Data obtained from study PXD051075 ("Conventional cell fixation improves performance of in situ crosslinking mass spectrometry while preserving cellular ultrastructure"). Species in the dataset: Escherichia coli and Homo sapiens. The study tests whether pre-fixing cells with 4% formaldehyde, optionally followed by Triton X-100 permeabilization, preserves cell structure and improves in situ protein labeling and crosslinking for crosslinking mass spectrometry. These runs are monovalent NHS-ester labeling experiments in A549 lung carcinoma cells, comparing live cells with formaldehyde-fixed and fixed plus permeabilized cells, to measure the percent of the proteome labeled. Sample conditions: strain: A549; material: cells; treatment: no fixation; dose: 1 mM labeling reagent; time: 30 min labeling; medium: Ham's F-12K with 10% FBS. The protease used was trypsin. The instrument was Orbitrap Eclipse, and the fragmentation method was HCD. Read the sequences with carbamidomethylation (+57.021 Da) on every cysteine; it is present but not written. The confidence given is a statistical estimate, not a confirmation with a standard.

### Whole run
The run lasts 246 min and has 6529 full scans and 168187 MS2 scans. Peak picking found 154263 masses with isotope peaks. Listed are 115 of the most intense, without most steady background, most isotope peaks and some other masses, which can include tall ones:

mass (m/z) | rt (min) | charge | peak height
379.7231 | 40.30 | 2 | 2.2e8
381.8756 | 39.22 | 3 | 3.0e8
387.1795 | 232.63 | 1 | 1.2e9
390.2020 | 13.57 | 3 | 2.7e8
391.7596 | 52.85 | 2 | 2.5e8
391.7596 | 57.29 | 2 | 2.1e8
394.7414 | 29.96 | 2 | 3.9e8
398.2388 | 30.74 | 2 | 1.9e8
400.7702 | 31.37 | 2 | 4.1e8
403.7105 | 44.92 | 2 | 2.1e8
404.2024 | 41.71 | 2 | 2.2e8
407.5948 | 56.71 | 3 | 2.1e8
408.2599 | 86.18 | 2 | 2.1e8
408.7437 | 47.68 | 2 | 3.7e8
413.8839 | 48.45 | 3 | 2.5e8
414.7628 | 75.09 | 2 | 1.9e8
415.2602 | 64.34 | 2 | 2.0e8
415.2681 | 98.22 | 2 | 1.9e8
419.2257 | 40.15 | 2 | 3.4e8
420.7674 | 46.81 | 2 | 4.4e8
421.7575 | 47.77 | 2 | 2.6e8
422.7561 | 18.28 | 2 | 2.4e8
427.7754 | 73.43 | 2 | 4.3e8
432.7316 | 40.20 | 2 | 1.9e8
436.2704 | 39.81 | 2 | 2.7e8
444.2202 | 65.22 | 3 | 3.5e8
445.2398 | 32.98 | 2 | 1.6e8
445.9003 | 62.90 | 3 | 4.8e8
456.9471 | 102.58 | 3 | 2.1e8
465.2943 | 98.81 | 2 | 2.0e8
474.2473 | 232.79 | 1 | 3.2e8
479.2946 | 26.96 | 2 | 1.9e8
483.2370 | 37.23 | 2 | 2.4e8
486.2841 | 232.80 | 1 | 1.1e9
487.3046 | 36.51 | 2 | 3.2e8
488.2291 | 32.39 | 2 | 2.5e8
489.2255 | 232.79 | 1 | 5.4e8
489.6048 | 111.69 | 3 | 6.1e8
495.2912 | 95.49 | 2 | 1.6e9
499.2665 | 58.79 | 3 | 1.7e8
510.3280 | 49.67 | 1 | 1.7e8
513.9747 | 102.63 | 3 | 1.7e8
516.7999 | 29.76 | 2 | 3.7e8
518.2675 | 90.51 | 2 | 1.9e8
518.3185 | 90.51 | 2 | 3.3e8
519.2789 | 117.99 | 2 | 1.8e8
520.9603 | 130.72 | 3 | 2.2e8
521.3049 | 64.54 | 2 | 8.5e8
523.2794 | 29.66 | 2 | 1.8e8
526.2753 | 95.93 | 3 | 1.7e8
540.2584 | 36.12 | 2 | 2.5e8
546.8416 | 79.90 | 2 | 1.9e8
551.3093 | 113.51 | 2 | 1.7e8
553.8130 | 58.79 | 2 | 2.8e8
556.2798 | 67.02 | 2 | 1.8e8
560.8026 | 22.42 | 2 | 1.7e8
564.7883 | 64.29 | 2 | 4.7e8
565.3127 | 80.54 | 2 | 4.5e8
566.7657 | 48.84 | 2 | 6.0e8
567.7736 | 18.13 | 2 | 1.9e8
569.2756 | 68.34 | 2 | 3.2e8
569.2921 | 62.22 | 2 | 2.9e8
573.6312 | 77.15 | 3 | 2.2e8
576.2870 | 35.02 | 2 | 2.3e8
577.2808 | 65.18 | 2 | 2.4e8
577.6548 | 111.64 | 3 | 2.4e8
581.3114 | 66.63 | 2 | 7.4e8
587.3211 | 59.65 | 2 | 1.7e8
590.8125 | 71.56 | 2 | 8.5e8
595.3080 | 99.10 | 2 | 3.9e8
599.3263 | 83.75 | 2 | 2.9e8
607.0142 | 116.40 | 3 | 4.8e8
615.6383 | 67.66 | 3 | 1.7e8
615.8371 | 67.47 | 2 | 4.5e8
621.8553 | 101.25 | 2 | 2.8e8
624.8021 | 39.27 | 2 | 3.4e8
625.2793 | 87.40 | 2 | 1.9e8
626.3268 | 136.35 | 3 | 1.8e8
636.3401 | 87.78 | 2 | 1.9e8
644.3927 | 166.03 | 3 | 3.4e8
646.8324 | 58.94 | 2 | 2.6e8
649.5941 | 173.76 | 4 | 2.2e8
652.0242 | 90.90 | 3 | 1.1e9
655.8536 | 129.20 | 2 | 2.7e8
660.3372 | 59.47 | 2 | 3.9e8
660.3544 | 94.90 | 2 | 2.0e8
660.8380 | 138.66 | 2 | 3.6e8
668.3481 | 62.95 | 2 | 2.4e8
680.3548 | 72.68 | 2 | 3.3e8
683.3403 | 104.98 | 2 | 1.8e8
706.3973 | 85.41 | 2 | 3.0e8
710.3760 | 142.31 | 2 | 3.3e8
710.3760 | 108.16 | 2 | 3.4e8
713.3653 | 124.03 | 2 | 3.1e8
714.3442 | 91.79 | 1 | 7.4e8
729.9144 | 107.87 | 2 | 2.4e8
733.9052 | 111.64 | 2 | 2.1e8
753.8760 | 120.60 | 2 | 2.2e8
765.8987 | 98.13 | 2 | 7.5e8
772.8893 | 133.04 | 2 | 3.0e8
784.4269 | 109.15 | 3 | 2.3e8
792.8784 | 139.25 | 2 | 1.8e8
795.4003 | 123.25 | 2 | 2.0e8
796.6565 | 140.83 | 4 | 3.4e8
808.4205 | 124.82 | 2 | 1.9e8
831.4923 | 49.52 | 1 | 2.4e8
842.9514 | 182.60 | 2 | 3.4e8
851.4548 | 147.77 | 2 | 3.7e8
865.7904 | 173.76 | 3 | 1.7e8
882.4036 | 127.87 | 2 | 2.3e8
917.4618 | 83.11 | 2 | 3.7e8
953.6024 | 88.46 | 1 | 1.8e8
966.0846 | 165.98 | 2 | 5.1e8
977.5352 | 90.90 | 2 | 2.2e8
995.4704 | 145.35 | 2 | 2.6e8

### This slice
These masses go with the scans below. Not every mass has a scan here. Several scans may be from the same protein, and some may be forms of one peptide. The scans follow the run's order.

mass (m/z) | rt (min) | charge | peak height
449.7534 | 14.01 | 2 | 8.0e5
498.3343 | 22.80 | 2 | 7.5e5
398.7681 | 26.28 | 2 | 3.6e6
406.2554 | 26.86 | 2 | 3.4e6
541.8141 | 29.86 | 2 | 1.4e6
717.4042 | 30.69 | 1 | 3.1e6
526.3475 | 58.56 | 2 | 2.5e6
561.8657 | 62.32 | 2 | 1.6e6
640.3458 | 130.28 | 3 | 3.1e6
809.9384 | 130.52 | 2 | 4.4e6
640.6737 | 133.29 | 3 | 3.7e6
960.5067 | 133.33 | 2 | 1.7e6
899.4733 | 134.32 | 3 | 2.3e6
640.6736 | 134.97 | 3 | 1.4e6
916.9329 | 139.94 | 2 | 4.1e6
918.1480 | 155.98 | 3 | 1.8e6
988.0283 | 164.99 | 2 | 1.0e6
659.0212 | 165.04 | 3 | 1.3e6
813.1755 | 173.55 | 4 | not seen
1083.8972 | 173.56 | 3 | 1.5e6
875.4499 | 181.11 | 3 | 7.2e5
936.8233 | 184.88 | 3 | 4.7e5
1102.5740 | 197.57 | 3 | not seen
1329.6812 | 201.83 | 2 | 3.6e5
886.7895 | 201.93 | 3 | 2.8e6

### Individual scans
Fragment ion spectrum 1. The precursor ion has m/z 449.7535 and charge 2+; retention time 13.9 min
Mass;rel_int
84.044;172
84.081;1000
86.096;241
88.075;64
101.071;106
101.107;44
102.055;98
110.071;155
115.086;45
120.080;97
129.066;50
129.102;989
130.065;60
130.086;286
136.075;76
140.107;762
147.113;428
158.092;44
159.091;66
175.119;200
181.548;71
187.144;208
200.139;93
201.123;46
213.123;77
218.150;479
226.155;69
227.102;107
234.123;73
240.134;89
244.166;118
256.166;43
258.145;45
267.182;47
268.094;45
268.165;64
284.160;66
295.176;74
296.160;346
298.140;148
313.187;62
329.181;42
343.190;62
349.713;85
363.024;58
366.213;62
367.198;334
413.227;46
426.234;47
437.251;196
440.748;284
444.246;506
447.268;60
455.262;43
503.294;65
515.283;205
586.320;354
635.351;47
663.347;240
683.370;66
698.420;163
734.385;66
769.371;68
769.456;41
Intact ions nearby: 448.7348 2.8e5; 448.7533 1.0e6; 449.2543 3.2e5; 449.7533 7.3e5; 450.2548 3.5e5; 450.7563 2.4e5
What it could be:
#1 QK[+56.0262]AAPEAK (90%)
Source protein: Nucleolin (NCL, P19338)
Peaks accounted for: y1 147.11 | y2 218.15 | y4 444.25 | y5 515.28 | y5^2 258.15 | y6 586.32 | b2 313.19 | b4 455.26 | y1-18 129.10 | y1-17 130.09 | y2-18 200.14 | y2-17 201.12 | y3-18 329.18 | y4-18 426.23 | b2-18 295.18 | b2-17 296.16 | b3-18 366.21 | b3-17 367.20 | b4-18 437.25 | b6-18 663.35 | b7-18 734.39 | a1 101.07 | prec-18^2 440.75 | internal PE 227.10 | internal AAP 240.13 | internal K[+56.0262]A 256.17 | internal APE 298.14 | Imm-E-18 84.04 | Imm-K-17 84.08 | Imm-K 101.11 | Imm-E 102.06

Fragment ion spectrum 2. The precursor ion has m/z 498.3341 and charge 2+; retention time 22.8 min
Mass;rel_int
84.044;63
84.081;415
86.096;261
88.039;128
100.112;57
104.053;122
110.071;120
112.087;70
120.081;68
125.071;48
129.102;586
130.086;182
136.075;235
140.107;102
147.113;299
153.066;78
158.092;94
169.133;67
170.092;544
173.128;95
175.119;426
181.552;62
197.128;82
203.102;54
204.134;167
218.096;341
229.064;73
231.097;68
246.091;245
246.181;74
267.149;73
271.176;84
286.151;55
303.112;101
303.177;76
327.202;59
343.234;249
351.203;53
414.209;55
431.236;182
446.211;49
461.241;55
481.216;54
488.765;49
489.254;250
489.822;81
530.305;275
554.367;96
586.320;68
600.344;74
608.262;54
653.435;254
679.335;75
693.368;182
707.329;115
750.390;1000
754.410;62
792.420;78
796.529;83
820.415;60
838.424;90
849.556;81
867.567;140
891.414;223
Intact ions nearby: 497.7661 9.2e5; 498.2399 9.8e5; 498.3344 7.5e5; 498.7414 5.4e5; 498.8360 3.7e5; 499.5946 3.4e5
What it could be:
#1 KAAK[+56.0262]VVPVK (90%)
Source protein: Nucleolin (NCL, P19338)
Peaks accounted for: y1 147.11 | y2 246.18 | y3 343.23 | y7 796.53 | y8 867.57 | b3 271.18 | b5 554.37 | b6 653.44 | b8 849.56 | y1-18 129.10 | y1-17 130.09 | prec-17^2 489.82 | Imm-K-17 84.08

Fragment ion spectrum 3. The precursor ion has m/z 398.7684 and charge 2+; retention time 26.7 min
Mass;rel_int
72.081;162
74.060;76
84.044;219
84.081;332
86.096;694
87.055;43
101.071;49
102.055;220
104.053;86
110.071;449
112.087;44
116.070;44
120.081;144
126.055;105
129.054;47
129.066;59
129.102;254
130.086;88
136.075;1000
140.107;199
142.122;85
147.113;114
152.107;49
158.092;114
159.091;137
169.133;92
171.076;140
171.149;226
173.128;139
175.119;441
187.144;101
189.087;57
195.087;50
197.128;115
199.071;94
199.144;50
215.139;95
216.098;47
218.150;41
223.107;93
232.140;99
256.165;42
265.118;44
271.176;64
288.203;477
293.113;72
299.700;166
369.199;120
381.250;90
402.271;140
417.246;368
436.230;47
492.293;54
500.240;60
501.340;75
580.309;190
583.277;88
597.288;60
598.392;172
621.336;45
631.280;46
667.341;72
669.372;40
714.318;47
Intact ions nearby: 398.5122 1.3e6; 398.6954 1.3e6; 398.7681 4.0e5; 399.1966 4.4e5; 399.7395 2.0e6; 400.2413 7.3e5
What it could be:
#1 VVPVK[+56.0262]AK (40%)
#2 something else (60%)
Source protein: Nucleolin (NCL, P19338), if the peptide is right
Peaks accounted for: y1 147.11 | y2 218.15 | y3 402.27 | y4 501.34 | y5 598.39 | y5^2 299.70 | b2 199.14 | y1-18 129.10 | y1-17 130.09 | a2 171.15 | Imm-V 72.08 | Imm-K-17 84.08

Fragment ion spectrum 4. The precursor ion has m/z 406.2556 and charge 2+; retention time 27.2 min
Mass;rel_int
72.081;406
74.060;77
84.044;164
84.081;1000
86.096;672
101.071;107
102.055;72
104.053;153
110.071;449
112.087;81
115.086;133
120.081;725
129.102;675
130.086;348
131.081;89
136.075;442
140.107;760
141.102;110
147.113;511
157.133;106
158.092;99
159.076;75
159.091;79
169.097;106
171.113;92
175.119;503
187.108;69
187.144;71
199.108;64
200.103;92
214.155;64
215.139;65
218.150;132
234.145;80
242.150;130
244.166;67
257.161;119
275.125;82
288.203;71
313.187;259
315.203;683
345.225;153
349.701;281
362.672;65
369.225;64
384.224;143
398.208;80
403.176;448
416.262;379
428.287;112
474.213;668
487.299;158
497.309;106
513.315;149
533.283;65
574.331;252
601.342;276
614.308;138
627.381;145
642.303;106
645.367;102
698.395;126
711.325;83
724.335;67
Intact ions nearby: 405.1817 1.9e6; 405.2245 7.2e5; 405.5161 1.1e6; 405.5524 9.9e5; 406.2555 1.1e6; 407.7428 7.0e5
What it could be:
#1 K[+56.0262]GAAIPAK (90%)
Source protein: Nucleolin (NCL, P19338)
Peaks accounted for: y1 147.11 | y2 218.15 | y3 315.20 | y4 428.29 | y7 627.38 | b2 242.15 | b3 313.19 | b4 384.22 | b5 497.31 | y1-18 129.10 | y1-17 130.09 | a1 157.13 | a2 214.16 | internal GAA 200.10 | Imm-K-17 84.08 | Imm-L/I 86.10

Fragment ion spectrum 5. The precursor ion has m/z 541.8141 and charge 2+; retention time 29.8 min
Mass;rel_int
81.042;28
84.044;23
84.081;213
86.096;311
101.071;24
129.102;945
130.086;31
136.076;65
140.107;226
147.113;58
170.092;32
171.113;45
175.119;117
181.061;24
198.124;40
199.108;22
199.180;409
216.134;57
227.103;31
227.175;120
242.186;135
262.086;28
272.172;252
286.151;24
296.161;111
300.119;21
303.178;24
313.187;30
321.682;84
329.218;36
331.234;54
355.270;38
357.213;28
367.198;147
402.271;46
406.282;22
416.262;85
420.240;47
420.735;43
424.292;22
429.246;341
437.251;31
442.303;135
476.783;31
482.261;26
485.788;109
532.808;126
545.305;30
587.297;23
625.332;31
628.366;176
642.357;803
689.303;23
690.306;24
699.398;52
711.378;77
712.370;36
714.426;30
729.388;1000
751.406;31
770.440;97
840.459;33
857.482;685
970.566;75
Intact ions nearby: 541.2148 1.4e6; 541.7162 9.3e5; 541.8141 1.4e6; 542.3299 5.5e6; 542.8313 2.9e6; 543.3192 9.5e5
What it could be:
#1 QK[+56.0262]AAPEAK[+56.0262]K (40%)
#2 something else (60%)
Source protein: Nucleolin (NCL, P19338), if the peptide is right
Peaks accounted for: y1 147.11 | y2 331.23 | y3 402.27 | y5 628.37 | y6 699.40 | y7 770.44 | b2 313.19 | y1-18 129.10 | y1-17 130.09 | b2-17 296.16 | b3-17 367.20 | b4-18 437.25 | a1 101.07 | prec-18^2 532.81 | Imm-E-18 84.04 | Imm-K-17 84.08

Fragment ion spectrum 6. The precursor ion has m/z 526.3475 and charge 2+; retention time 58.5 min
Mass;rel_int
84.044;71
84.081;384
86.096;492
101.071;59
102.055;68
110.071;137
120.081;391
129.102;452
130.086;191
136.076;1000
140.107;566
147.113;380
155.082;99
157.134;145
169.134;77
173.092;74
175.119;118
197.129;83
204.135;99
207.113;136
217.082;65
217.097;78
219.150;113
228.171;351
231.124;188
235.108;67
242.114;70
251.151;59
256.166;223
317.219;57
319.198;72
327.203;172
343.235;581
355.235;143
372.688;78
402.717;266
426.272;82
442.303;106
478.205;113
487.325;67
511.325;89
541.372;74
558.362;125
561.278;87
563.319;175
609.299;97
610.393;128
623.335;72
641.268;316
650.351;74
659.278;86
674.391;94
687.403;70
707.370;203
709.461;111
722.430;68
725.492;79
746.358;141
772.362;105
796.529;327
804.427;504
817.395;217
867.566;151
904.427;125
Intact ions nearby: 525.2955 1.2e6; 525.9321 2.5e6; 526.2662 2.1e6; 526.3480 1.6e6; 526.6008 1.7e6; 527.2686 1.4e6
Relative to scan 2, the neutral mass is about 56.03 Da heavier. Shared peaks include scan 2's y1, y3, y7 and y8. Shifted by that mass: scan 2's b3 to 327.20, b5 to 610.39, b6 to 709.46.
What it could be:
#1 K[+56.0262]AAK[+56.0262]VVPVK (85%)
#2 something else (15%)
Source protein: Nucleolin (NCL, P19338)
Peaks accounted for: y1 147.11 | y3 343.24 | y4 442.30 | y5 541.37 | y6 725.49 | y7 796.53 | y8 867.57 | b2 256.17 | b3 327.20 | b4 511.33 | b5 610.39 | b6 709.46 | b6^2 355.24 | y1-18 129.10 | y1-17 130.09 | a1 157.13 | a2 228.17 | internal AAK[+56.0262]V 426.27 | Imm-K-17 84.08

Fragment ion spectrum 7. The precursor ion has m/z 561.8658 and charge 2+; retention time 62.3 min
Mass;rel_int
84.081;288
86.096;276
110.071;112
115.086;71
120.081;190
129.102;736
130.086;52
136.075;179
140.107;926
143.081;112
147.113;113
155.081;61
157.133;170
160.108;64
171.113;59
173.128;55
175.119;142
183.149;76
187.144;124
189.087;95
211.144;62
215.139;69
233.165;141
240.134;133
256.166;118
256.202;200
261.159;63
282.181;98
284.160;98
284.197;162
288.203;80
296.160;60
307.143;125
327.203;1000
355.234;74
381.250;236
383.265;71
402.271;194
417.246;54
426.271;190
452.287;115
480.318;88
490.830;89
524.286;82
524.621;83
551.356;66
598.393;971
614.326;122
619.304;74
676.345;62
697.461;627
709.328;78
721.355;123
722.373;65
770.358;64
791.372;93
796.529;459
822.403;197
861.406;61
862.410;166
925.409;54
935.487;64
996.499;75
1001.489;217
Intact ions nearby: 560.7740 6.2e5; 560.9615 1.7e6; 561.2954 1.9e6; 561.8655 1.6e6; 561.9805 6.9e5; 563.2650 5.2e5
What it could be:
#1 AAK[+56.0262]VVPVK[+56.0262]AK (90%)
Source protein: Nucleolin (NCL, P19338)
Peaks accounted for: y1 147.11 | y3 402.27 | y5 598.39 | y6 697.46 | y7 796.53 | y8^2 490.83 | b2 143.08 | b3 327.20 | b4 426.27 | y1-18 129.10 | y1-17 130.09 | a2 115.09 | internal AK[+56.0262]V 355.23 | internal PVK[+56.0262] 381.25 | internal K[+56.0262]VV 383.27 | internal PVK[+56.0262]A 452.29 | internal K[+56.0262]VVP 480.32 | Imm-K-17 84.08

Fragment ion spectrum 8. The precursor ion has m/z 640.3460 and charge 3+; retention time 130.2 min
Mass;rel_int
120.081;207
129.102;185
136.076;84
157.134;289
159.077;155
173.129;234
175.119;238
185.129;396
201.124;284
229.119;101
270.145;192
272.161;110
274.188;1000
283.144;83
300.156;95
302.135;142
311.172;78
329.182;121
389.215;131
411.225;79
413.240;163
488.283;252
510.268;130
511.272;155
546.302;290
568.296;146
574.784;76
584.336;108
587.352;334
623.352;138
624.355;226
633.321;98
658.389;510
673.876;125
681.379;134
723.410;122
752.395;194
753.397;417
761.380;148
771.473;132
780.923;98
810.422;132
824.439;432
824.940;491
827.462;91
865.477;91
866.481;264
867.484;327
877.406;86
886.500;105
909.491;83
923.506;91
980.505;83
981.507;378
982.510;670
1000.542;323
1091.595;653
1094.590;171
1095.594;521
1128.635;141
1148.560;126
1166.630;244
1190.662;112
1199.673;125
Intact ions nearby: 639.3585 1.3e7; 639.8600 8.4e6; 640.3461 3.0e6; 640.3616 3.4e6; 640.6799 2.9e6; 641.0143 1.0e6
What it could be:
#1 TGISDVFAKNDLAVVDVR (99%)
Source protein: Nucleolin (NCL, P19338)
Peaks accounted for: y1 175.12 | y2 274.19 | y3 389.22 | y4 488.28 | y5 587.35 | y6 658.39 | y7 771.47 | y8 886.50 | y9 1000.54 | y10 1128.64 | y11 1199.67 | y12^2 673.88 | y13^2 723.41 | y14^2 780.92 | y15^2 824.44 | y17^2 909.49 | b2 159.08 | b3 272.16 | b11 1148.56 | b11^2 574.78 | internal DLA 300.16 | internal SDV 302.14 | Imm-F 120.08 | y15^2+i 824.94
Likely co-fragmented peptide: LALDIEIATYR [z=2] - b2 185.13 | b4 413.24 | y4 510.27 | y5 623.35 | y6 752.40 | y7 865.48 | y8 980.51

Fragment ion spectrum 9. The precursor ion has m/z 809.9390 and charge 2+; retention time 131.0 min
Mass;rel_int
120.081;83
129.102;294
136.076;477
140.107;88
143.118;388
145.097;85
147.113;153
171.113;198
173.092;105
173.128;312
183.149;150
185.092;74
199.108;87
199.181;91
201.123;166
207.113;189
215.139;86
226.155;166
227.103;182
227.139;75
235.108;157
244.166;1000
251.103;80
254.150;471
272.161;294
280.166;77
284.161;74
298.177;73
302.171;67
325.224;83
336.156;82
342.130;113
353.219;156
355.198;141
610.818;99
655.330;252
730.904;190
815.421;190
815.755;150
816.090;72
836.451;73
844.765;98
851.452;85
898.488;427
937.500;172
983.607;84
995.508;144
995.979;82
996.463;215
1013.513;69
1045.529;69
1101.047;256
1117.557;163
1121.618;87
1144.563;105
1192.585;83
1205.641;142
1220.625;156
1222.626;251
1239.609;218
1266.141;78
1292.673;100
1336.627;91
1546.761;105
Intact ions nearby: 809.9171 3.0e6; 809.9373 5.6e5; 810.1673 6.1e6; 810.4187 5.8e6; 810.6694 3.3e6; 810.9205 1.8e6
What it could be:
#1 SAPELK[+56.0262]TGISDVFAK (40%)
#2 something else (60%)
Source protein: Nucleolin (NCL, P19338), if the peptide is right
Peaks accounted for: y1 147.11 | y8 836.45 | y9 937.50 | y10 1121.62 | y13^2 730.90 | y1-18 129.10 | y2-17 201.12 | Imm-F 120.08

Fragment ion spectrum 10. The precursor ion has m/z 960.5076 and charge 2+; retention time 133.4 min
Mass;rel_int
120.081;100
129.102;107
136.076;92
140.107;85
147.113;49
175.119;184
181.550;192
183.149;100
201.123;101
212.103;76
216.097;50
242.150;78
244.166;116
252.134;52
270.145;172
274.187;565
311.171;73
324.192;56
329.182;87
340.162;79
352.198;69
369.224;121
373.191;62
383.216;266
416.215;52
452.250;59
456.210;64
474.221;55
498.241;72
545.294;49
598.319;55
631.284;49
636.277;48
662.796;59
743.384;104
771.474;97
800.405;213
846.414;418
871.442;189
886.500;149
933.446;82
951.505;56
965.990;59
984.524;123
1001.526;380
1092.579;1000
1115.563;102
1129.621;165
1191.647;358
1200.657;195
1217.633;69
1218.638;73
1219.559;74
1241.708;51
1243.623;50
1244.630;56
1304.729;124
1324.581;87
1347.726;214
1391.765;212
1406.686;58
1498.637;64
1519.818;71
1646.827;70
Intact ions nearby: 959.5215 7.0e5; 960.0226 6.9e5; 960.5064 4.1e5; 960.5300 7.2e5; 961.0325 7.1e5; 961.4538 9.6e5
Relative to scan 8, the neutral mass is about 0.98 Da heavier. Shared peaks include scan 8's y1, y2, y7 and y8. Moved by the same mass: that scan's y9 to 1001.53, y10 to 1129.62, y11 to 1200.66.
What it could be:
#1 TGISDVFAKN[+0.9840]DLAVVDVR (99%)
Source protein: Nucleolin (NCL, P19338)
Peaks accounted for: y1 175.12 | y2 274.19 | y7 771.47 | y8 886.50 | y9 1001.53 | y10 1129.62 | y11 1200.66 | y12 1347.73 | b5 474.22 | b16 1646.83 | b5-18 456.21 | a3 244.17 | prec-18^2 951.51 | Imm-F 120.08

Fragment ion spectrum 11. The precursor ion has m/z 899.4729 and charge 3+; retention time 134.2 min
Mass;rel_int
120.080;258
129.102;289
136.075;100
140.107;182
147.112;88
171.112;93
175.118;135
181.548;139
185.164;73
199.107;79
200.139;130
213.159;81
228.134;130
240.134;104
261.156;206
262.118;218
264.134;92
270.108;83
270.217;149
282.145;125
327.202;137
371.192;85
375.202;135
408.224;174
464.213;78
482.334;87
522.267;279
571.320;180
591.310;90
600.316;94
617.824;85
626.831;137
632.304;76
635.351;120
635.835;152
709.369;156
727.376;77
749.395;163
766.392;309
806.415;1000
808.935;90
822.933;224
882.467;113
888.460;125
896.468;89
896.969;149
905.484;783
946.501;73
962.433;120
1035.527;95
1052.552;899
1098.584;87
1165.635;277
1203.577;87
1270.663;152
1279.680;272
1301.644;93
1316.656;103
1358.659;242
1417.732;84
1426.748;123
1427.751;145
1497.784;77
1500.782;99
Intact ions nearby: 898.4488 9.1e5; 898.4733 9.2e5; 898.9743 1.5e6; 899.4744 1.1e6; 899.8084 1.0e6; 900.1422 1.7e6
What it could be:
#1 KQKVEGTEPTTAFNLFVGNLNFNK (99%)
Source protein: Nucleolin (NCL, P19338)
Peaks accounted for: y1 147.11 | y2 261.16 | y3 408.22 | y4 522.27 | y5 635.35 | y6 749.40 | y6^2 375.20 | y7 806.42 | y8 905.48 | y9 1052.55 | y10 1165.64 | y11 1279.68 | y12 1426.75 | y13 1497.78 | b10 1098.58 | b11^2 600.32 | b12 1270.66 | b12^2 635.84 | b13 1417.73 | b13^2 709.37 | b14^2 766.39 | b15^2 822.93 | b16^2 896.47 | y1-18 129.10 | y8-17 888.46 | y9-17 1035.53 | b2-17 240.13 | b2-18^2 120.08 | b8-18 882.47 | b11-18^2 591.31 | b12-18^2 626.83 | internal PT-28 171.11 | internal PT 199.11 | internal NL-28 200.14 | internal NL 228.13 | internal FN 262.12 | internal PTTA 371.19 | internal PTTAFN 632.30 | b16^2+i 896.97 | y12+i 1427.75

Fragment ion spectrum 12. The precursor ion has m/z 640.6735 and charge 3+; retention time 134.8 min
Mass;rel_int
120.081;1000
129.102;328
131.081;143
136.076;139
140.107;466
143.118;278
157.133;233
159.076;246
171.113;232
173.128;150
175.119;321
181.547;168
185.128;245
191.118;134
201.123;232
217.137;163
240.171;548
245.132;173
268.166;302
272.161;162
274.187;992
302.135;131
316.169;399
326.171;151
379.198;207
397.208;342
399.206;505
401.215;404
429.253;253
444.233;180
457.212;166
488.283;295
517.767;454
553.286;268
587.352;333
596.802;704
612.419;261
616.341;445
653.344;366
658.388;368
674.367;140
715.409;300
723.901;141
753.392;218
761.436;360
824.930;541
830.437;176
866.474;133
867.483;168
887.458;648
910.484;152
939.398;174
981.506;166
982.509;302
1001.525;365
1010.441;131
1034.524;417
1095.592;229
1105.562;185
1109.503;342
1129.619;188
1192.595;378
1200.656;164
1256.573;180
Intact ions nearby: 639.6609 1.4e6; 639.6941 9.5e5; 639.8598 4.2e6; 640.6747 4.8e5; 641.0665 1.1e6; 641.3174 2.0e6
The same neutral mass as scan 10, at another charge. Recurring here: that scan's y1, y2, y9, y10 and y11.
What it could be:
#1 TGISDVFAKN[+0.9840]DLAVVDVR (95%)
Source protein: Nucleolin (NCL, P19338)
Peaks accounted for: y1 175.12 | y2 274.19 | y4 488.28 | y5 587.35 | y6 658.39 | y9 1001.53 | y10 1129.62 | y11 1200.66 | y12^2 674.37 | y13^2 723.90 | y15^2 824.93 | b2 159.08 | b3 272.16 | b10 1034.52 | a2 131.08 | internal SDV 302.14 | Imm-F 120.08

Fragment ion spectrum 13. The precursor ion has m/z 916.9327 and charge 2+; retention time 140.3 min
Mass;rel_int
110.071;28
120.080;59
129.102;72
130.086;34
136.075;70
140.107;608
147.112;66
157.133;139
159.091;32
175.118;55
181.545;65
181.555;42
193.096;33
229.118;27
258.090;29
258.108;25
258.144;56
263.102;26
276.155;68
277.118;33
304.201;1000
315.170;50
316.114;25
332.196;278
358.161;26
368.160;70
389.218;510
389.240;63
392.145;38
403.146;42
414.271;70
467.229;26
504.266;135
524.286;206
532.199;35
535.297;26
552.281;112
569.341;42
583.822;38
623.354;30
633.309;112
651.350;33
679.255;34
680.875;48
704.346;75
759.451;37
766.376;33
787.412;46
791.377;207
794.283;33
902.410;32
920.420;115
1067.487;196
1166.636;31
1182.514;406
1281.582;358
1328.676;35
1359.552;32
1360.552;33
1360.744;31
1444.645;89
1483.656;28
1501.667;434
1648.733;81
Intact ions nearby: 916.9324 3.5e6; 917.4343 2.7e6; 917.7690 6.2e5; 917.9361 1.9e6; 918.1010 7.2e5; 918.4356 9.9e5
What it could be:
#1 K[+56.0262]FGYVDFESAEDLEK (90%)
Source protein: Nucleolin (NCL, P19338)
Peaks accounted for: y1 147.11 | y2 276.16 | y3 389.24 | y4 504.27 | y5 633.31 | y6 704.35 | y7 791.38 | y8 920.42 | y9 1067.49 | y10 1182.51 | y11 1281.58 | y13 1501.67 | y14 1648.73 | b2 332.20 | b3 389.22 | b4 552.28 | b5 651.35 | b6 766.38 | y1-18 129.10 | y1-17 130.09 | y2-18 258.14 | y8-18 902.41 | y13-18 1483.66 | b2-17 315.17 | a1 157.13 | a2 304.20 | a4 524.29 | a5 623.35 | internal DL 229.12 | internal DF 263.10 | internal FE 277.12 | internal AED 316.11 | internal EDL 358.16 | internal FGY 368.16 | internal DFE 392.15 | internal SAED 403.15 | internal FGYV 467.23 | Imm-F 120.08 | Imm-Y 136.08

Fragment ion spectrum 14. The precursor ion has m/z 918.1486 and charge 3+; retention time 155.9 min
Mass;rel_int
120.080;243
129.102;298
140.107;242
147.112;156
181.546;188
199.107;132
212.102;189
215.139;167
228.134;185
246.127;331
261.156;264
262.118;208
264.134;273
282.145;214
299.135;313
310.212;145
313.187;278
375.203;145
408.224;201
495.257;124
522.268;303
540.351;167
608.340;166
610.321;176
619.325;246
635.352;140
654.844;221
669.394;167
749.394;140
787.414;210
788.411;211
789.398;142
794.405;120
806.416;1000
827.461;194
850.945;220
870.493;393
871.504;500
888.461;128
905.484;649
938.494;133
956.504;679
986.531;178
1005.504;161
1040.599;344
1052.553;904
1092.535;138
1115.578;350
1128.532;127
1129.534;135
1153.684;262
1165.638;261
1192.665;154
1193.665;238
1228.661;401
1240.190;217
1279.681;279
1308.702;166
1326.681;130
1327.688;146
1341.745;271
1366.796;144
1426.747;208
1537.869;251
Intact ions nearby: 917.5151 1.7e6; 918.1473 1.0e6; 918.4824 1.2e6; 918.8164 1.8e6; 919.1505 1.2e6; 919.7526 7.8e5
Against scan 11, the neutral mass is about 56.03 Da heavier. Shared peaks include scan 11's y6, y6^2, y7, y8, y9, y10, y11 and y12. Shifted by that mass, divided by the ion's charge: scan 11's b12 to 1326.68, b14^2 to 794.41, b15^2 to 850.95.
What it could be:
#1 K[+56.0262]QKVEGTEPTTAFNLFVGNLNFNK (70%)
#2 KQK[+56.0262]VEGTEPTTAFNLFVGNLNFNK (15%)
Source protein: Nucleolin (NCL, P19338)
Peaks accounted for (top candidate): y1 147.11 | y2 261.16 | y3 408.22 | y4 522.27 | y5 635.35 | y6 749.39 | y6^2 375.20 | y7 806.42 | y8 905.48 | y9 1052.55 | y10 1165.64 | y11 1279.68 | y12 1426.75 | b2 313.19 | b4 540.35 | b5 669.39 | b7 827.46 | b8 956.50 | b12 1326.68 | b14^2 794.41 | b15^2 850.95 | y1-18 129.10 | y8-17 888.46 | y18-17^2 1005.50 | b8-18 938.49 | b11-18^2 619.33 | b12-18^2 654.84 | internal PT 199.11 | internal NL 228.13 | internal FN 262.12 | Imm-F 120.08 | b12+i 1327.69

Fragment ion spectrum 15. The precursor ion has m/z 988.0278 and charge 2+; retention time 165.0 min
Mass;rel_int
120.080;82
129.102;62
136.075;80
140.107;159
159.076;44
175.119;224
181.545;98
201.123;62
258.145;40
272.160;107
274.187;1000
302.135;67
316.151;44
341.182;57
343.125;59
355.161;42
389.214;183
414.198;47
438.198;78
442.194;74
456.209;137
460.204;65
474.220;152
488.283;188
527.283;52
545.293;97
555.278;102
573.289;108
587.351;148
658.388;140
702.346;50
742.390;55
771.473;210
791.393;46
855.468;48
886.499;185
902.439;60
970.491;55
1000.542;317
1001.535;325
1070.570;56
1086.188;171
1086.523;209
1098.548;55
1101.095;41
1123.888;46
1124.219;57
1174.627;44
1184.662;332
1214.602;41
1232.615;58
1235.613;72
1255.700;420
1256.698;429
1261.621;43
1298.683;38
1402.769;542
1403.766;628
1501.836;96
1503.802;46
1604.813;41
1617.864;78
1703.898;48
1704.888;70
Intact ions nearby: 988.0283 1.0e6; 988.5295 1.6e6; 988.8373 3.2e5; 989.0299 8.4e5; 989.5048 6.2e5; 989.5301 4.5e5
Relative to scan 8, the neutral mass is about 56.02 Da heavier. Shared peaks include that scan's y2, y3, y4, y5, y6, y7, y8 and y9. Shifted by that mass: scan 8's y10 to 1184.66, y11 to 1255.70.
What it could be:
#1 TGISDVFAK[+56.0262]NDLAVVDVR (90%)
Source protein: Nucleolin (NCL, P19338)
Peaks accounted for: y1 175.12 | y2 274.19 | y3 389.21 | y4 488.28 | y5 587.35 | y6 658.39 | y7 771.47 | y8 886.50 | y9 1000.54 | y10 1184.66 | y11 1255.70 | y12 1402.77 | y13 1501.84 | y15 1703.90 | b2 159.08 | b3 272.16 | b5 474.22 | b6 573.29 | b8 791.39 | b4-18 341.18 | b5-18 456.21 | b6-18 555.28 | b7-18 702.35 | a6 545.29 | internal IS 201.12 | internal GIS 258.15 | internal SDV 302.14 | internal ISD 316.15 | internal K[+56.0262]ND 414.20 | internal K[+56.0262]NDL 527.28 | Imm-F 120.08 | y11+i 1256.70 | y12+i 1403.77 | y15+i 1704.89

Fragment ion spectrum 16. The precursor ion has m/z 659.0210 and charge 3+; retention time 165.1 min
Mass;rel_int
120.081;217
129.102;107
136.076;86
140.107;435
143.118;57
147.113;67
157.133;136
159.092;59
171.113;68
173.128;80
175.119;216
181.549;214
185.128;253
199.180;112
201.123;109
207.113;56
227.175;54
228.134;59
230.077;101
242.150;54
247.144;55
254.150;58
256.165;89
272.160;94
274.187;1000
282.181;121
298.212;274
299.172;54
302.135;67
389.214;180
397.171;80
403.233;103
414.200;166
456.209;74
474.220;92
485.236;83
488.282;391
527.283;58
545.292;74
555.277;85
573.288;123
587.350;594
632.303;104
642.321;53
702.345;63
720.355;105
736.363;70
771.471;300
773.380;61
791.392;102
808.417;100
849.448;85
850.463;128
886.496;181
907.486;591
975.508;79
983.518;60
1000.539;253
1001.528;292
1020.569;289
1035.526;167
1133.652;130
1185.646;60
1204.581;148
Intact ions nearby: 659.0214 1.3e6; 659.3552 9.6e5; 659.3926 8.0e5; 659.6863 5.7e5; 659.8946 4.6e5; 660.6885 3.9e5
The same neutral mass as scan 15, in a different charge state and at about the same time. The peaks in common include scan 15's y1, y2, y3, y4, y5, y7, y8 and y9.
What it could be:
#1 TGISDVFAK[+56.0262]NDLAVVDVR (90%)
Source protein: Nucleolin (NCL, P19338)
Peaks accounted for: y1 175.12 | y2 274.19 | y3 389.21 | y4 488.28 | y5 587.35 | y7 771.47 | y8 886.50 | y9 1000.54 | b3 272.16 | b5 474.22 | b6 573.29 | b7 720.36 | b8 791.39 | b9 975.51 | b11 1204.58 | y9-17 983.52 | b3-18 254.15 | b5-18 456.21 | b6-18 555.28 | b7-18 702.35 | b8-18 773.38 | a6 545.29 | internal GI-28 143.12 | internal LA-28 157.13 | internal GI 171.11 | internal IS-28 173.13 | internal LA 185.13 | internal IS 201.12 | internal ND 230.08 | internal VF 247.14 | internal AK[+56.0262] 256.17 | internal K[+56.0262]N 299.17 | internal SDV 302.14 | internal FAK[+56.0262] 403.23 | internal K[+56.0262]ND 414.20 | internal AK[+56.0262]ND 485.24 | internal K[+56.0262]NDL 527.28 | Imm-F 120.08

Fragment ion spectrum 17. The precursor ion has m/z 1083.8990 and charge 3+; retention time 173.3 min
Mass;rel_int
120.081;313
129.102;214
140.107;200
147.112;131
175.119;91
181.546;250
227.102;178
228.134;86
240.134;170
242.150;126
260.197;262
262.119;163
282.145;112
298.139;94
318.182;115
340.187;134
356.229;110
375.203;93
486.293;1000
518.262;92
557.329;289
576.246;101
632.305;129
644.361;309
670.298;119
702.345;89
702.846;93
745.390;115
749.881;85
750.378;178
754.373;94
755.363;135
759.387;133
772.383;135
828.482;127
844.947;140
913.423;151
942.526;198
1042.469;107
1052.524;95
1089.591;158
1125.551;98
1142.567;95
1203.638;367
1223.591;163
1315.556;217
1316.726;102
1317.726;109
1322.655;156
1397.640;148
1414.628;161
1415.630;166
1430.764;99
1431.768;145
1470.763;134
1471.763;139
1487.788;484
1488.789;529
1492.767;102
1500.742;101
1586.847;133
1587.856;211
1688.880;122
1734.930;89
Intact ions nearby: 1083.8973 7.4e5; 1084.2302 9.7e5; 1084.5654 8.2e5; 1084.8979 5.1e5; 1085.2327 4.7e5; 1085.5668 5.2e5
What it could be:
#1 QKVEGTEPTTAFNLFVGNLNFNK[+56.0262]SAPELK (90%)
Source protein: Nucleolin (NCL, P19338)
Peaks accounted for: y1 147.11 | y2 260.20 | y4 486.29 | y5 557.33 | y6 644.36 | y7 828.48 | y8 942.53 | y9 1089.59 | y10 1203.64 | y11 1316.73 | y12 1430.76 | y13 1487.79 | y14 1586.85 | b3 356.23 | b7 772.38 | b11 1142.57 | b13^2 702.35 | y1-18 129.10 | y13-17 1470.76 | b2-17 240.13 | b2-18^2 120.08 | b7-18 754.37 | b7-17 755.36 | b11-17 1125.55 | b14-18^2 749.88 | b14-17^2 750.38 | internal EP 227.10 | internal NL 228.13 | internal FN 262.12 | internal APE 298.14 | internal PEL 340.19 | internal FNL 375.20 | internal PTTAF 518.26 | internal PTTAFN 632.31 | b13^2+i 702.85 | y11+i 1317.73 | y12+i 1431.77 | y13-17+i 1471.76 | y13+i 1488.79 | y14+i 1587.86

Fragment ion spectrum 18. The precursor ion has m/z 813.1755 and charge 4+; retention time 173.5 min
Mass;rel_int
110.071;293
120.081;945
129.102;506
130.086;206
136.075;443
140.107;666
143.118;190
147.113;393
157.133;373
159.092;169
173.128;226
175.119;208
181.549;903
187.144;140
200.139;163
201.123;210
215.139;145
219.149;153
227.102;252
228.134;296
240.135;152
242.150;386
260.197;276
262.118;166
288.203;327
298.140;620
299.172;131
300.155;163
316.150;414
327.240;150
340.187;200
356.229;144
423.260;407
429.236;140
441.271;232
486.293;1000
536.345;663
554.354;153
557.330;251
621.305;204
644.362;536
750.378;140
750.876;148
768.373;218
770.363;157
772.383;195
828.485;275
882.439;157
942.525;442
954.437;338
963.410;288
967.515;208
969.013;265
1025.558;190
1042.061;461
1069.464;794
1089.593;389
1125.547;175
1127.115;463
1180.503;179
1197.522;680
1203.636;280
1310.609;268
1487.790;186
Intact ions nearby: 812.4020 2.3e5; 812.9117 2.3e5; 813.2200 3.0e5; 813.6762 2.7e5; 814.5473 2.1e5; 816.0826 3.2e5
What it could be:
#1 QKVEGTEPTTAFNLFVGNLNFNK[+56.0262]SAPELK (40%)
#2 something else (60%)
Source protein: Nucleolin (NCL, P19338), if the peptide is right
Peaks accounted for: y1 147.11 | y2 260.20 | y4 486.29 | y5 557.33 | y6 644.36 | y7 828.49 | y8 942.53 | y9 1089.59 | y10 1203.64 | y13 1487.79 | b3 356.23 | b7 772.38 | y1-18 129.10 | y1-17 130.09 | b2-17 240.14 | b2-18^2 120.08 | b11-17 1125.55 | b14-17^2 750.38 | internal APE 298.14 | internal PTT 300.16 | internal PEL 340.19 | b14-17^2+i 750.88

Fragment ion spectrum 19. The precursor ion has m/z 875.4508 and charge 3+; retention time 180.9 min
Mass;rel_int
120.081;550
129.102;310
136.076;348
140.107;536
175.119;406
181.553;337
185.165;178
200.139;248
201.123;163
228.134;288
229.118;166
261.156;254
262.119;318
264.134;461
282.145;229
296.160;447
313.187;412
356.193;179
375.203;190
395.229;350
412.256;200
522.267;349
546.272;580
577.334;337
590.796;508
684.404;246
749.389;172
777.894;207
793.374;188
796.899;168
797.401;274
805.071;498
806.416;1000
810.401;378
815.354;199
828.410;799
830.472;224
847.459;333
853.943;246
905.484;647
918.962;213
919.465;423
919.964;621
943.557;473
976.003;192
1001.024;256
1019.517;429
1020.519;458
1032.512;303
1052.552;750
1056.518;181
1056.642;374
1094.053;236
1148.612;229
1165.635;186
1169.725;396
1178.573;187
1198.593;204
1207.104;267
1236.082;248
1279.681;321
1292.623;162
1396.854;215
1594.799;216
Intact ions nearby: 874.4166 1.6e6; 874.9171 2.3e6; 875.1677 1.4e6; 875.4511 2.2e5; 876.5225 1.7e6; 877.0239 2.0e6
Against scan 11, this peptide measures about 72.07 Da lighter. The peaks in common include scan 11's y4, y6, y6^2, y7, y8, y9, y10 and y11. Moved by the same mass: that scan's b12 to 1198.59 (b11 here).
What it could be:
#1 QK[+56.0262]VEGTEPTTAFNLFVGNLNFNK (85%)
#2 something else (15%)
Source protein: Nucleolin (NCL, P19338)
Peaks accounted for: y2 261.16 | y4 522.27 | y6 749.39 | y6^2 375.20 | y7 806.42 | y8 905.48 | y9 1052.55 | y10 1165.64 | y11 1279.68 | b2 313.19 | b3 412.26 | b7 828.41 | b11 1198.59 | y1-18 129.10 | y10-17 1148.61 | b2-17 296.16 | b3-17 395.23 | b7-18 810.40 | b11-18^2 590.80 | b14-18^2 777.89 | Imm-F 120.08

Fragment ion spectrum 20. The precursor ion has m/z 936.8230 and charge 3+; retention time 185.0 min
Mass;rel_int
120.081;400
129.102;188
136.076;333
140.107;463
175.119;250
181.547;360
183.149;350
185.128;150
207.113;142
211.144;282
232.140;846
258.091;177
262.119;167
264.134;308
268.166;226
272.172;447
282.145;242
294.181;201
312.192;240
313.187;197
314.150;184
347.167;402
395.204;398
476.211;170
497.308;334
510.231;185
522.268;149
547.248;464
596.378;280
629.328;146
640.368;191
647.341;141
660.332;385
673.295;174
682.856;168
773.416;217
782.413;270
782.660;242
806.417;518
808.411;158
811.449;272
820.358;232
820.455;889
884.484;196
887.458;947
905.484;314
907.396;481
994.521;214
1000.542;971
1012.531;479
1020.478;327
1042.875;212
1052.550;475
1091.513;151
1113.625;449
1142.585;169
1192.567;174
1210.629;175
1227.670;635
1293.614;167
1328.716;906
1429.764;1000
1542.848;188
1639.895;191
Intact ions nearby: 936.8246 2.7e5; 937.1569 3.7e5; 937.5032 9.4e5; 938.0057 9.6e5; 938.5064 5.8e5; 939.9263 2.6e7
What it could be:
#1 K[+56.0262]QK[+56.0262]VEGTEPTTAFNLFVGNLNFNK (30%)
#2 [+56.0262]-KQK[+56.0262]VEGTEPTTAFNLFVGNLNFNK (10%)
#3 something else (60%)
Source protein: Nucleolin (NCL, P19338), if the peptide is right
Peaks accounted for (top candidate): y4 522.27 | y7 806.42 | y8 905.48 | y9 1052.55 | b2 313.19 | b3 497.31 | b4 596.38 | b8 1012.53 | b10 1210.63 | y1-18 129.10 | b8-18 994.52 | b11-18^2 647.34 | b12-18^2 682.86 | Imm-F 120.08

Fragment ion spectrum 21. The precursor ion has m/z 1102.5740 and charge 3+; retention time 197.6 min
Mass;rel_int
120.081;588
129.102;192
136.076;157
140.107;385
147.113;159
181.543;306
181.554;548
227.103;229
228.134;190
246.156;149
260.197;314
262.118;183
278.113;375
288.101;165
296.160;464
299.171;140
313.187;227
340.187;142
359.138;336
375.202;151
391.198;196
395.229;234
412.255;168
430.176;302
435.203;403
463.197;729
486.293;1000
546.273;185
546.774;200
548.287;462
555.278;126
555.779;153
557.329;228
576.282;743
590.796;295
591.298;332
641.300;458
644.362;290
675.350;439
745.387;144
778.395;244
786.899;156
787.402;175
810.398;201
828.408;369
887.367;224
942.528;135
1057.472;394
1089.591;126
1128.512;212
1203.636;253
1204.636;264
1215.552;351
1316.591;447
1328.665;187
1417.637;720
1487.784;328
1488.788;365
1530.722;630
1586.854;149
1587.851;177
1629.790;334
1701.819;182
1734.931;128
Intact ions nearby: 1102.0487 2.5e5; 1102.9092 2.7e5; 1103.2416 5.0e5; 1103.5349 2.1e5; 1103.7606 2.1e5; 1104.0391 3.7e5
Relative to scan 17, the neutral mass is about 56.03 Da heavier. Shared peaks include that scan's y4, y5, y6, y8, y9, y10, y13 and y14. Moved by the same mass: scan 17's b3 to 412.26, b7 to 828.41.
What it could be:
#1 QK[+56.0262]VEGTEPTTAFNLFVGNLNFNK[+56.0262]SAPELK (85%)
#2 something else (15%)
Source protein: Nucleolin (NCL, P19338)
Peaks accounted for: y1 147.11 | y2 260.20 | y4 486.29 | y5 557.33 | y6 644.36 | y8 942.53 | y9 1089.59 | y10 1203.64 | y13 1487.78 | y14 1586.85 | b2 313.19 | b3 412.26 | b7 828.41 | b14^2 786.90 | y1-18 129.10 | b2-17 296.16 | b3-17 395.23 | b7-18 810.40 | b10-18^2 555.28 | b11-18^2 590.80 | internal PEL 340.19 | internal FNL 375.20 | Imm-F 120.08 | b10-18^2+i 555.78 | b11-18^2+i 591.30 | b14^2+i 787.40 | y10+i 1204.64 | y13+i 1488.79 | y14+i 1587.85

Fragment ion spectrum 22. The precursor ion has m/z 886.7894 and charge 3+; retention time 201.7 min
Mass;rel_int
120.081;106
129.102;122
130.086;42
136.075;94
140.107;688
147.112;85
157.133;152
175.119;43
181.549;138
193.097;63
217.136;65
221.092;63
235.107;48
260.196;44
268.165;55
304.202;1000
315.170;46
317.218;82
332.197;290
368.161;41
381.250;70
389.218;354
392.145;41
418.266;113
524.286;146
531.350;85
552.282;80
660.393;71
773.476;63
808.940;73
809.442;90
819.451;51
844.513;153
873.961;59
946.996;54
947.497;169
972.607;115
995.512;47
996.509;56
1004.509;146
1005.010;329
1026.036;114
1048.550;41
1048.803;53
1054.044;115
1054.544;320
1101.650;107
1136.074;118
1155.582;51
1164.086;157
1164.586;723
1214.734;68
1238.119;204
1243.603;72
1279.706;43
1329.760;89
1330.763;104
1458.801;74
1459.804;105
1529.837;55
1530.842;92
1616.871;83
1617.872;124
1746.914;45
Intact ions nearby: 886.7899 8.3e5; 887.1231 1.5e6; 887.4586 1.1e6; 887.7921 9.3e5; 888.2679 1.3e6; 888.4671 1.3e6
Compared with scan 13, the neutral mass is about 825.50 Da heavier. Shared peaks include scan 13's b2, b3, b4 and y1. Moved by the same mass: scan 13's y2 to 1101.65 (y10 here), y3 to 1214.73 (y11 here), y4 to 1329.76 (y12 here), y5 to 1458.80 (y13 here), y6 to 1529.84 (y14 here).
What it could be:
#1 K[+56.0262]FGYVDFESAEDLEKALELTGLK (90%)
Source protein: Nucleolin (NCL, P19338)
Peaks accounted for: y1 147.11 | y2 260.20 | y3 317.22 | y4 418.27 | y5 531.35 | y6 660.39 | y7 773.48 | y8 844.51 | y9 972.61 | y10 1101.65 | y11 1214.73 | y12 1329.76 | y13 1458.80 | y14 1529.84 | y15 1616.87 | y15^2 808.94 | y17^2 947.00 | y18^2 1004.51 | y19^2 1054.04 | y21^2 1164.09 | b2 332.20 | b3 389.22 | b4 552.28 | y1-18 129.10 | y1-17 130.09 | y18-18^2 995.51 | y21-17^2 1155.58 | b2-17 315.17 | a1 157.13 | a2 304.20 | a4 524.29 | internal GY-28 193.10 | internal GY 221.09 | internal FGY 368.16 | internal DFE 392.15 | Imm-F 120.08 | Imm-Y 136.08 | y15^2+i 809.44 | y18^2+i 1005.01 | y12+i 1330.76 | y13+i 1459.80 | y14+i 1530.84 | y15+i 1617.87

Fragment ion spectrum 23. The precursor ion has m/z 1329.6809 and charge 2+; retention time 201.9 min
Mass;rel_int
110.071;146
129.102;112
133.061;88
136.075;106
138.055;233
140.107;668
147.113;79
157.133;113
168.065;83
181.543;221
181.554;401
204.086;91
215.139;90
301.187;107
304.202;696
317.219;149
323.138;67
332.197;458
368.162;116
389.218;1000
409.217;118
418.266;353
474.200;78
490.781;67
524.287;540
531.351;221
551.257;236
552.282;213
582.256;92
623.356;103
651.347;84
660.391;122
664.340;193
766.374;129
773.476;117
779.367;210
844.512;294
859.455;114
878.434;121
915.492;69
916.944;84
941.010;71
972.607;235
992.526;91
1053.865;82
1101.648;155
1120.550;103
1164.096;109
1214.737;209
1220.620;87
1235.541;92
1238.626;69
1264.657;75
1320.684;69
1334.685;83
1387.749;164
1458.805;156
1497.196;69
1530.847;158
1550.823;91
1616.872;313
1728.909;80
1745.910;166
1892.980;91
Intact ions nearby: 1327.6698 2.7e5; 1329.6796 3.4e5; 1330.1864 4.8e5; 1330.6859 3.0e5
Same neutral mass as scan 22, at another charge and at about the same time. Recurring here: scan 22's y7, y8, y9, y10, y11, y13, y15 and y21^2.
What it could be:
#1 K[+56.0262]FGYVDFESAEDLEKALELTGLK (90%)
Source protein: Nucleolin (NCL, P19338)
Peaks accounted for: y1 147.11 | y3 317.22 | y4 418.27 | y5 531.35 | y6 660.39 | y7 773.48 | y8 844.51 | y9 972.61 | y10 1101.65 | y11 1214.74 | y13 1458.81 | y15 1616.87 | y16 1745.91 | y17 1892.98 | y21^2 1164.10 | b2 332.20 | b3 389.22 | b4 552.28 | b5 651.35 | b6 766.37 | b13^2 779.37 | y1-18 129.10 | a1 157.13 | a2 304.20 | a4 524.29 | a5 623.36 | prec-18^2 1320.68 | internal LT 215.14 | internal FGY 368.16 | Imm-Y 136.08

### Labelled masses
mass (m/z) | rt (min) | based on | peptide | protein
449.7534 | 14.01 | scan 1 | QK[+56.0262]AAPEAK | NCL
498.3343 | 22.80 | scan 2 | KAAK[+56.0262]VVPVK | NCL
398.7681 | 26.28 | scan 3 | VVPVK[+56.0262]AK (only a guess) | NCL, if the peptide is right
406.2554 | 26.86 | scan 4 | K[+56.0262]GAAIPAK | NCL
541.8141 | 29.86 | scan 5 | QK[+56.0262]AAPEAK[+56.0262]K (only a guess) | NCL, if the peptide is right
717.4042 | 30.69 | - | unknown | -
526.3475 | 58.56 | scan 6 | K[+56.0262]AAK[+56.0262]VVPVK | NCL
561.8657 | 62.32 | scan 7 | AAK[+56.0262]VVPVK[+56.0262]AK | NCL
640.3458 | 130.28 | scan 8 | TGISDVFAKNDLAVVDVR | NCL
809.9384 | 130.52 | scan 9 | SAPELK[+56.0262]TGISDVFAK (only a guess) | NCL, if the peptide is right
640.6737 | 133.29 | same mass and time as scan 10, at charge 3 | TGISDVFAKN[+0.9840]DLAVVDVR | NCL
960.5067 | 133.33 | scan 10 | TGISDVFAKN[+0.9840]DLAVVDVR | NCL
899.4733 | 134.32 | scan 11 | KQKVEGTEPTTAFNLFVGNLNFNK | NCL
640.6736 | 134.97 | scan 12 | TGISDVFAKN[+0.9840]DLAVVDVR | NCL
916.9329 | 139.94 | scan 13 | K[+56.0262]FGYVDFESAEDLEK | NCL
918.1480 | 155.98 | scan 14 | K[+56.0262]QKVEGTEPTTAFNLFVGNLNFNK (site uncertain) | NCL
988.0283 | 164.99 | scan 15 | TGISDVFAK[+56.0262]NDLAVVDVR | NCL
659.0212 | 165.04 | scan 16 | TGISDVFAK[+56.0262]NDLAVVDVR | NCL
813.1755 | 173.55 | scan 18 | QKVEGTEPTTAFNLFVGNLNFNK[+56.0262]SAPELK (only a guess) | NCL, if the peptide is right
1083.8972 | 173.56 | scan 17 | QKVEGTEPTTAFNLFVGNLNFNK[+56.0262]SAPELK | NCL
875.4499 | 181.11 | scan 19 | QK[+56.0262]VEGTEPTTAFNLFVGNLNFNK | NCL
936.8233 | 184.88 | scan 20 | K[+56.0262]QK[+56.0262]VEGTEPTTAFNLFVGNLNFNK (only a guess) | NCL, if the peptide is right
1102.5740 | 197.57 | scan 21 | QK[+56.0262]VEGTEPTTAFNLFVGNLNFNK[+56.0262]SAPELK | NCL
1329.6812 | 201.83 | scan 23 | K[+56.0262]FGYVDFESAEDLEKALELTGLK | NCL
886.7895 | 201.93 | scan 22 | K[+56.0262]FGYVDFESAEDLEKALELTGLK | NCL

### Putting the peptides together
- Scans 1, 2, 4, 6, 7, 8, 10, 11, 12, 13, 14, 15, 16, 17, 19, 21, 22 and 23: 10 peptides of Nucleolin (NCL, P19338). These scans cover residues 125-132, 220-230, 287-342 and 348-370 of its 710 residues. Scans 3, 5, 9, 18 and 20 may belong here too.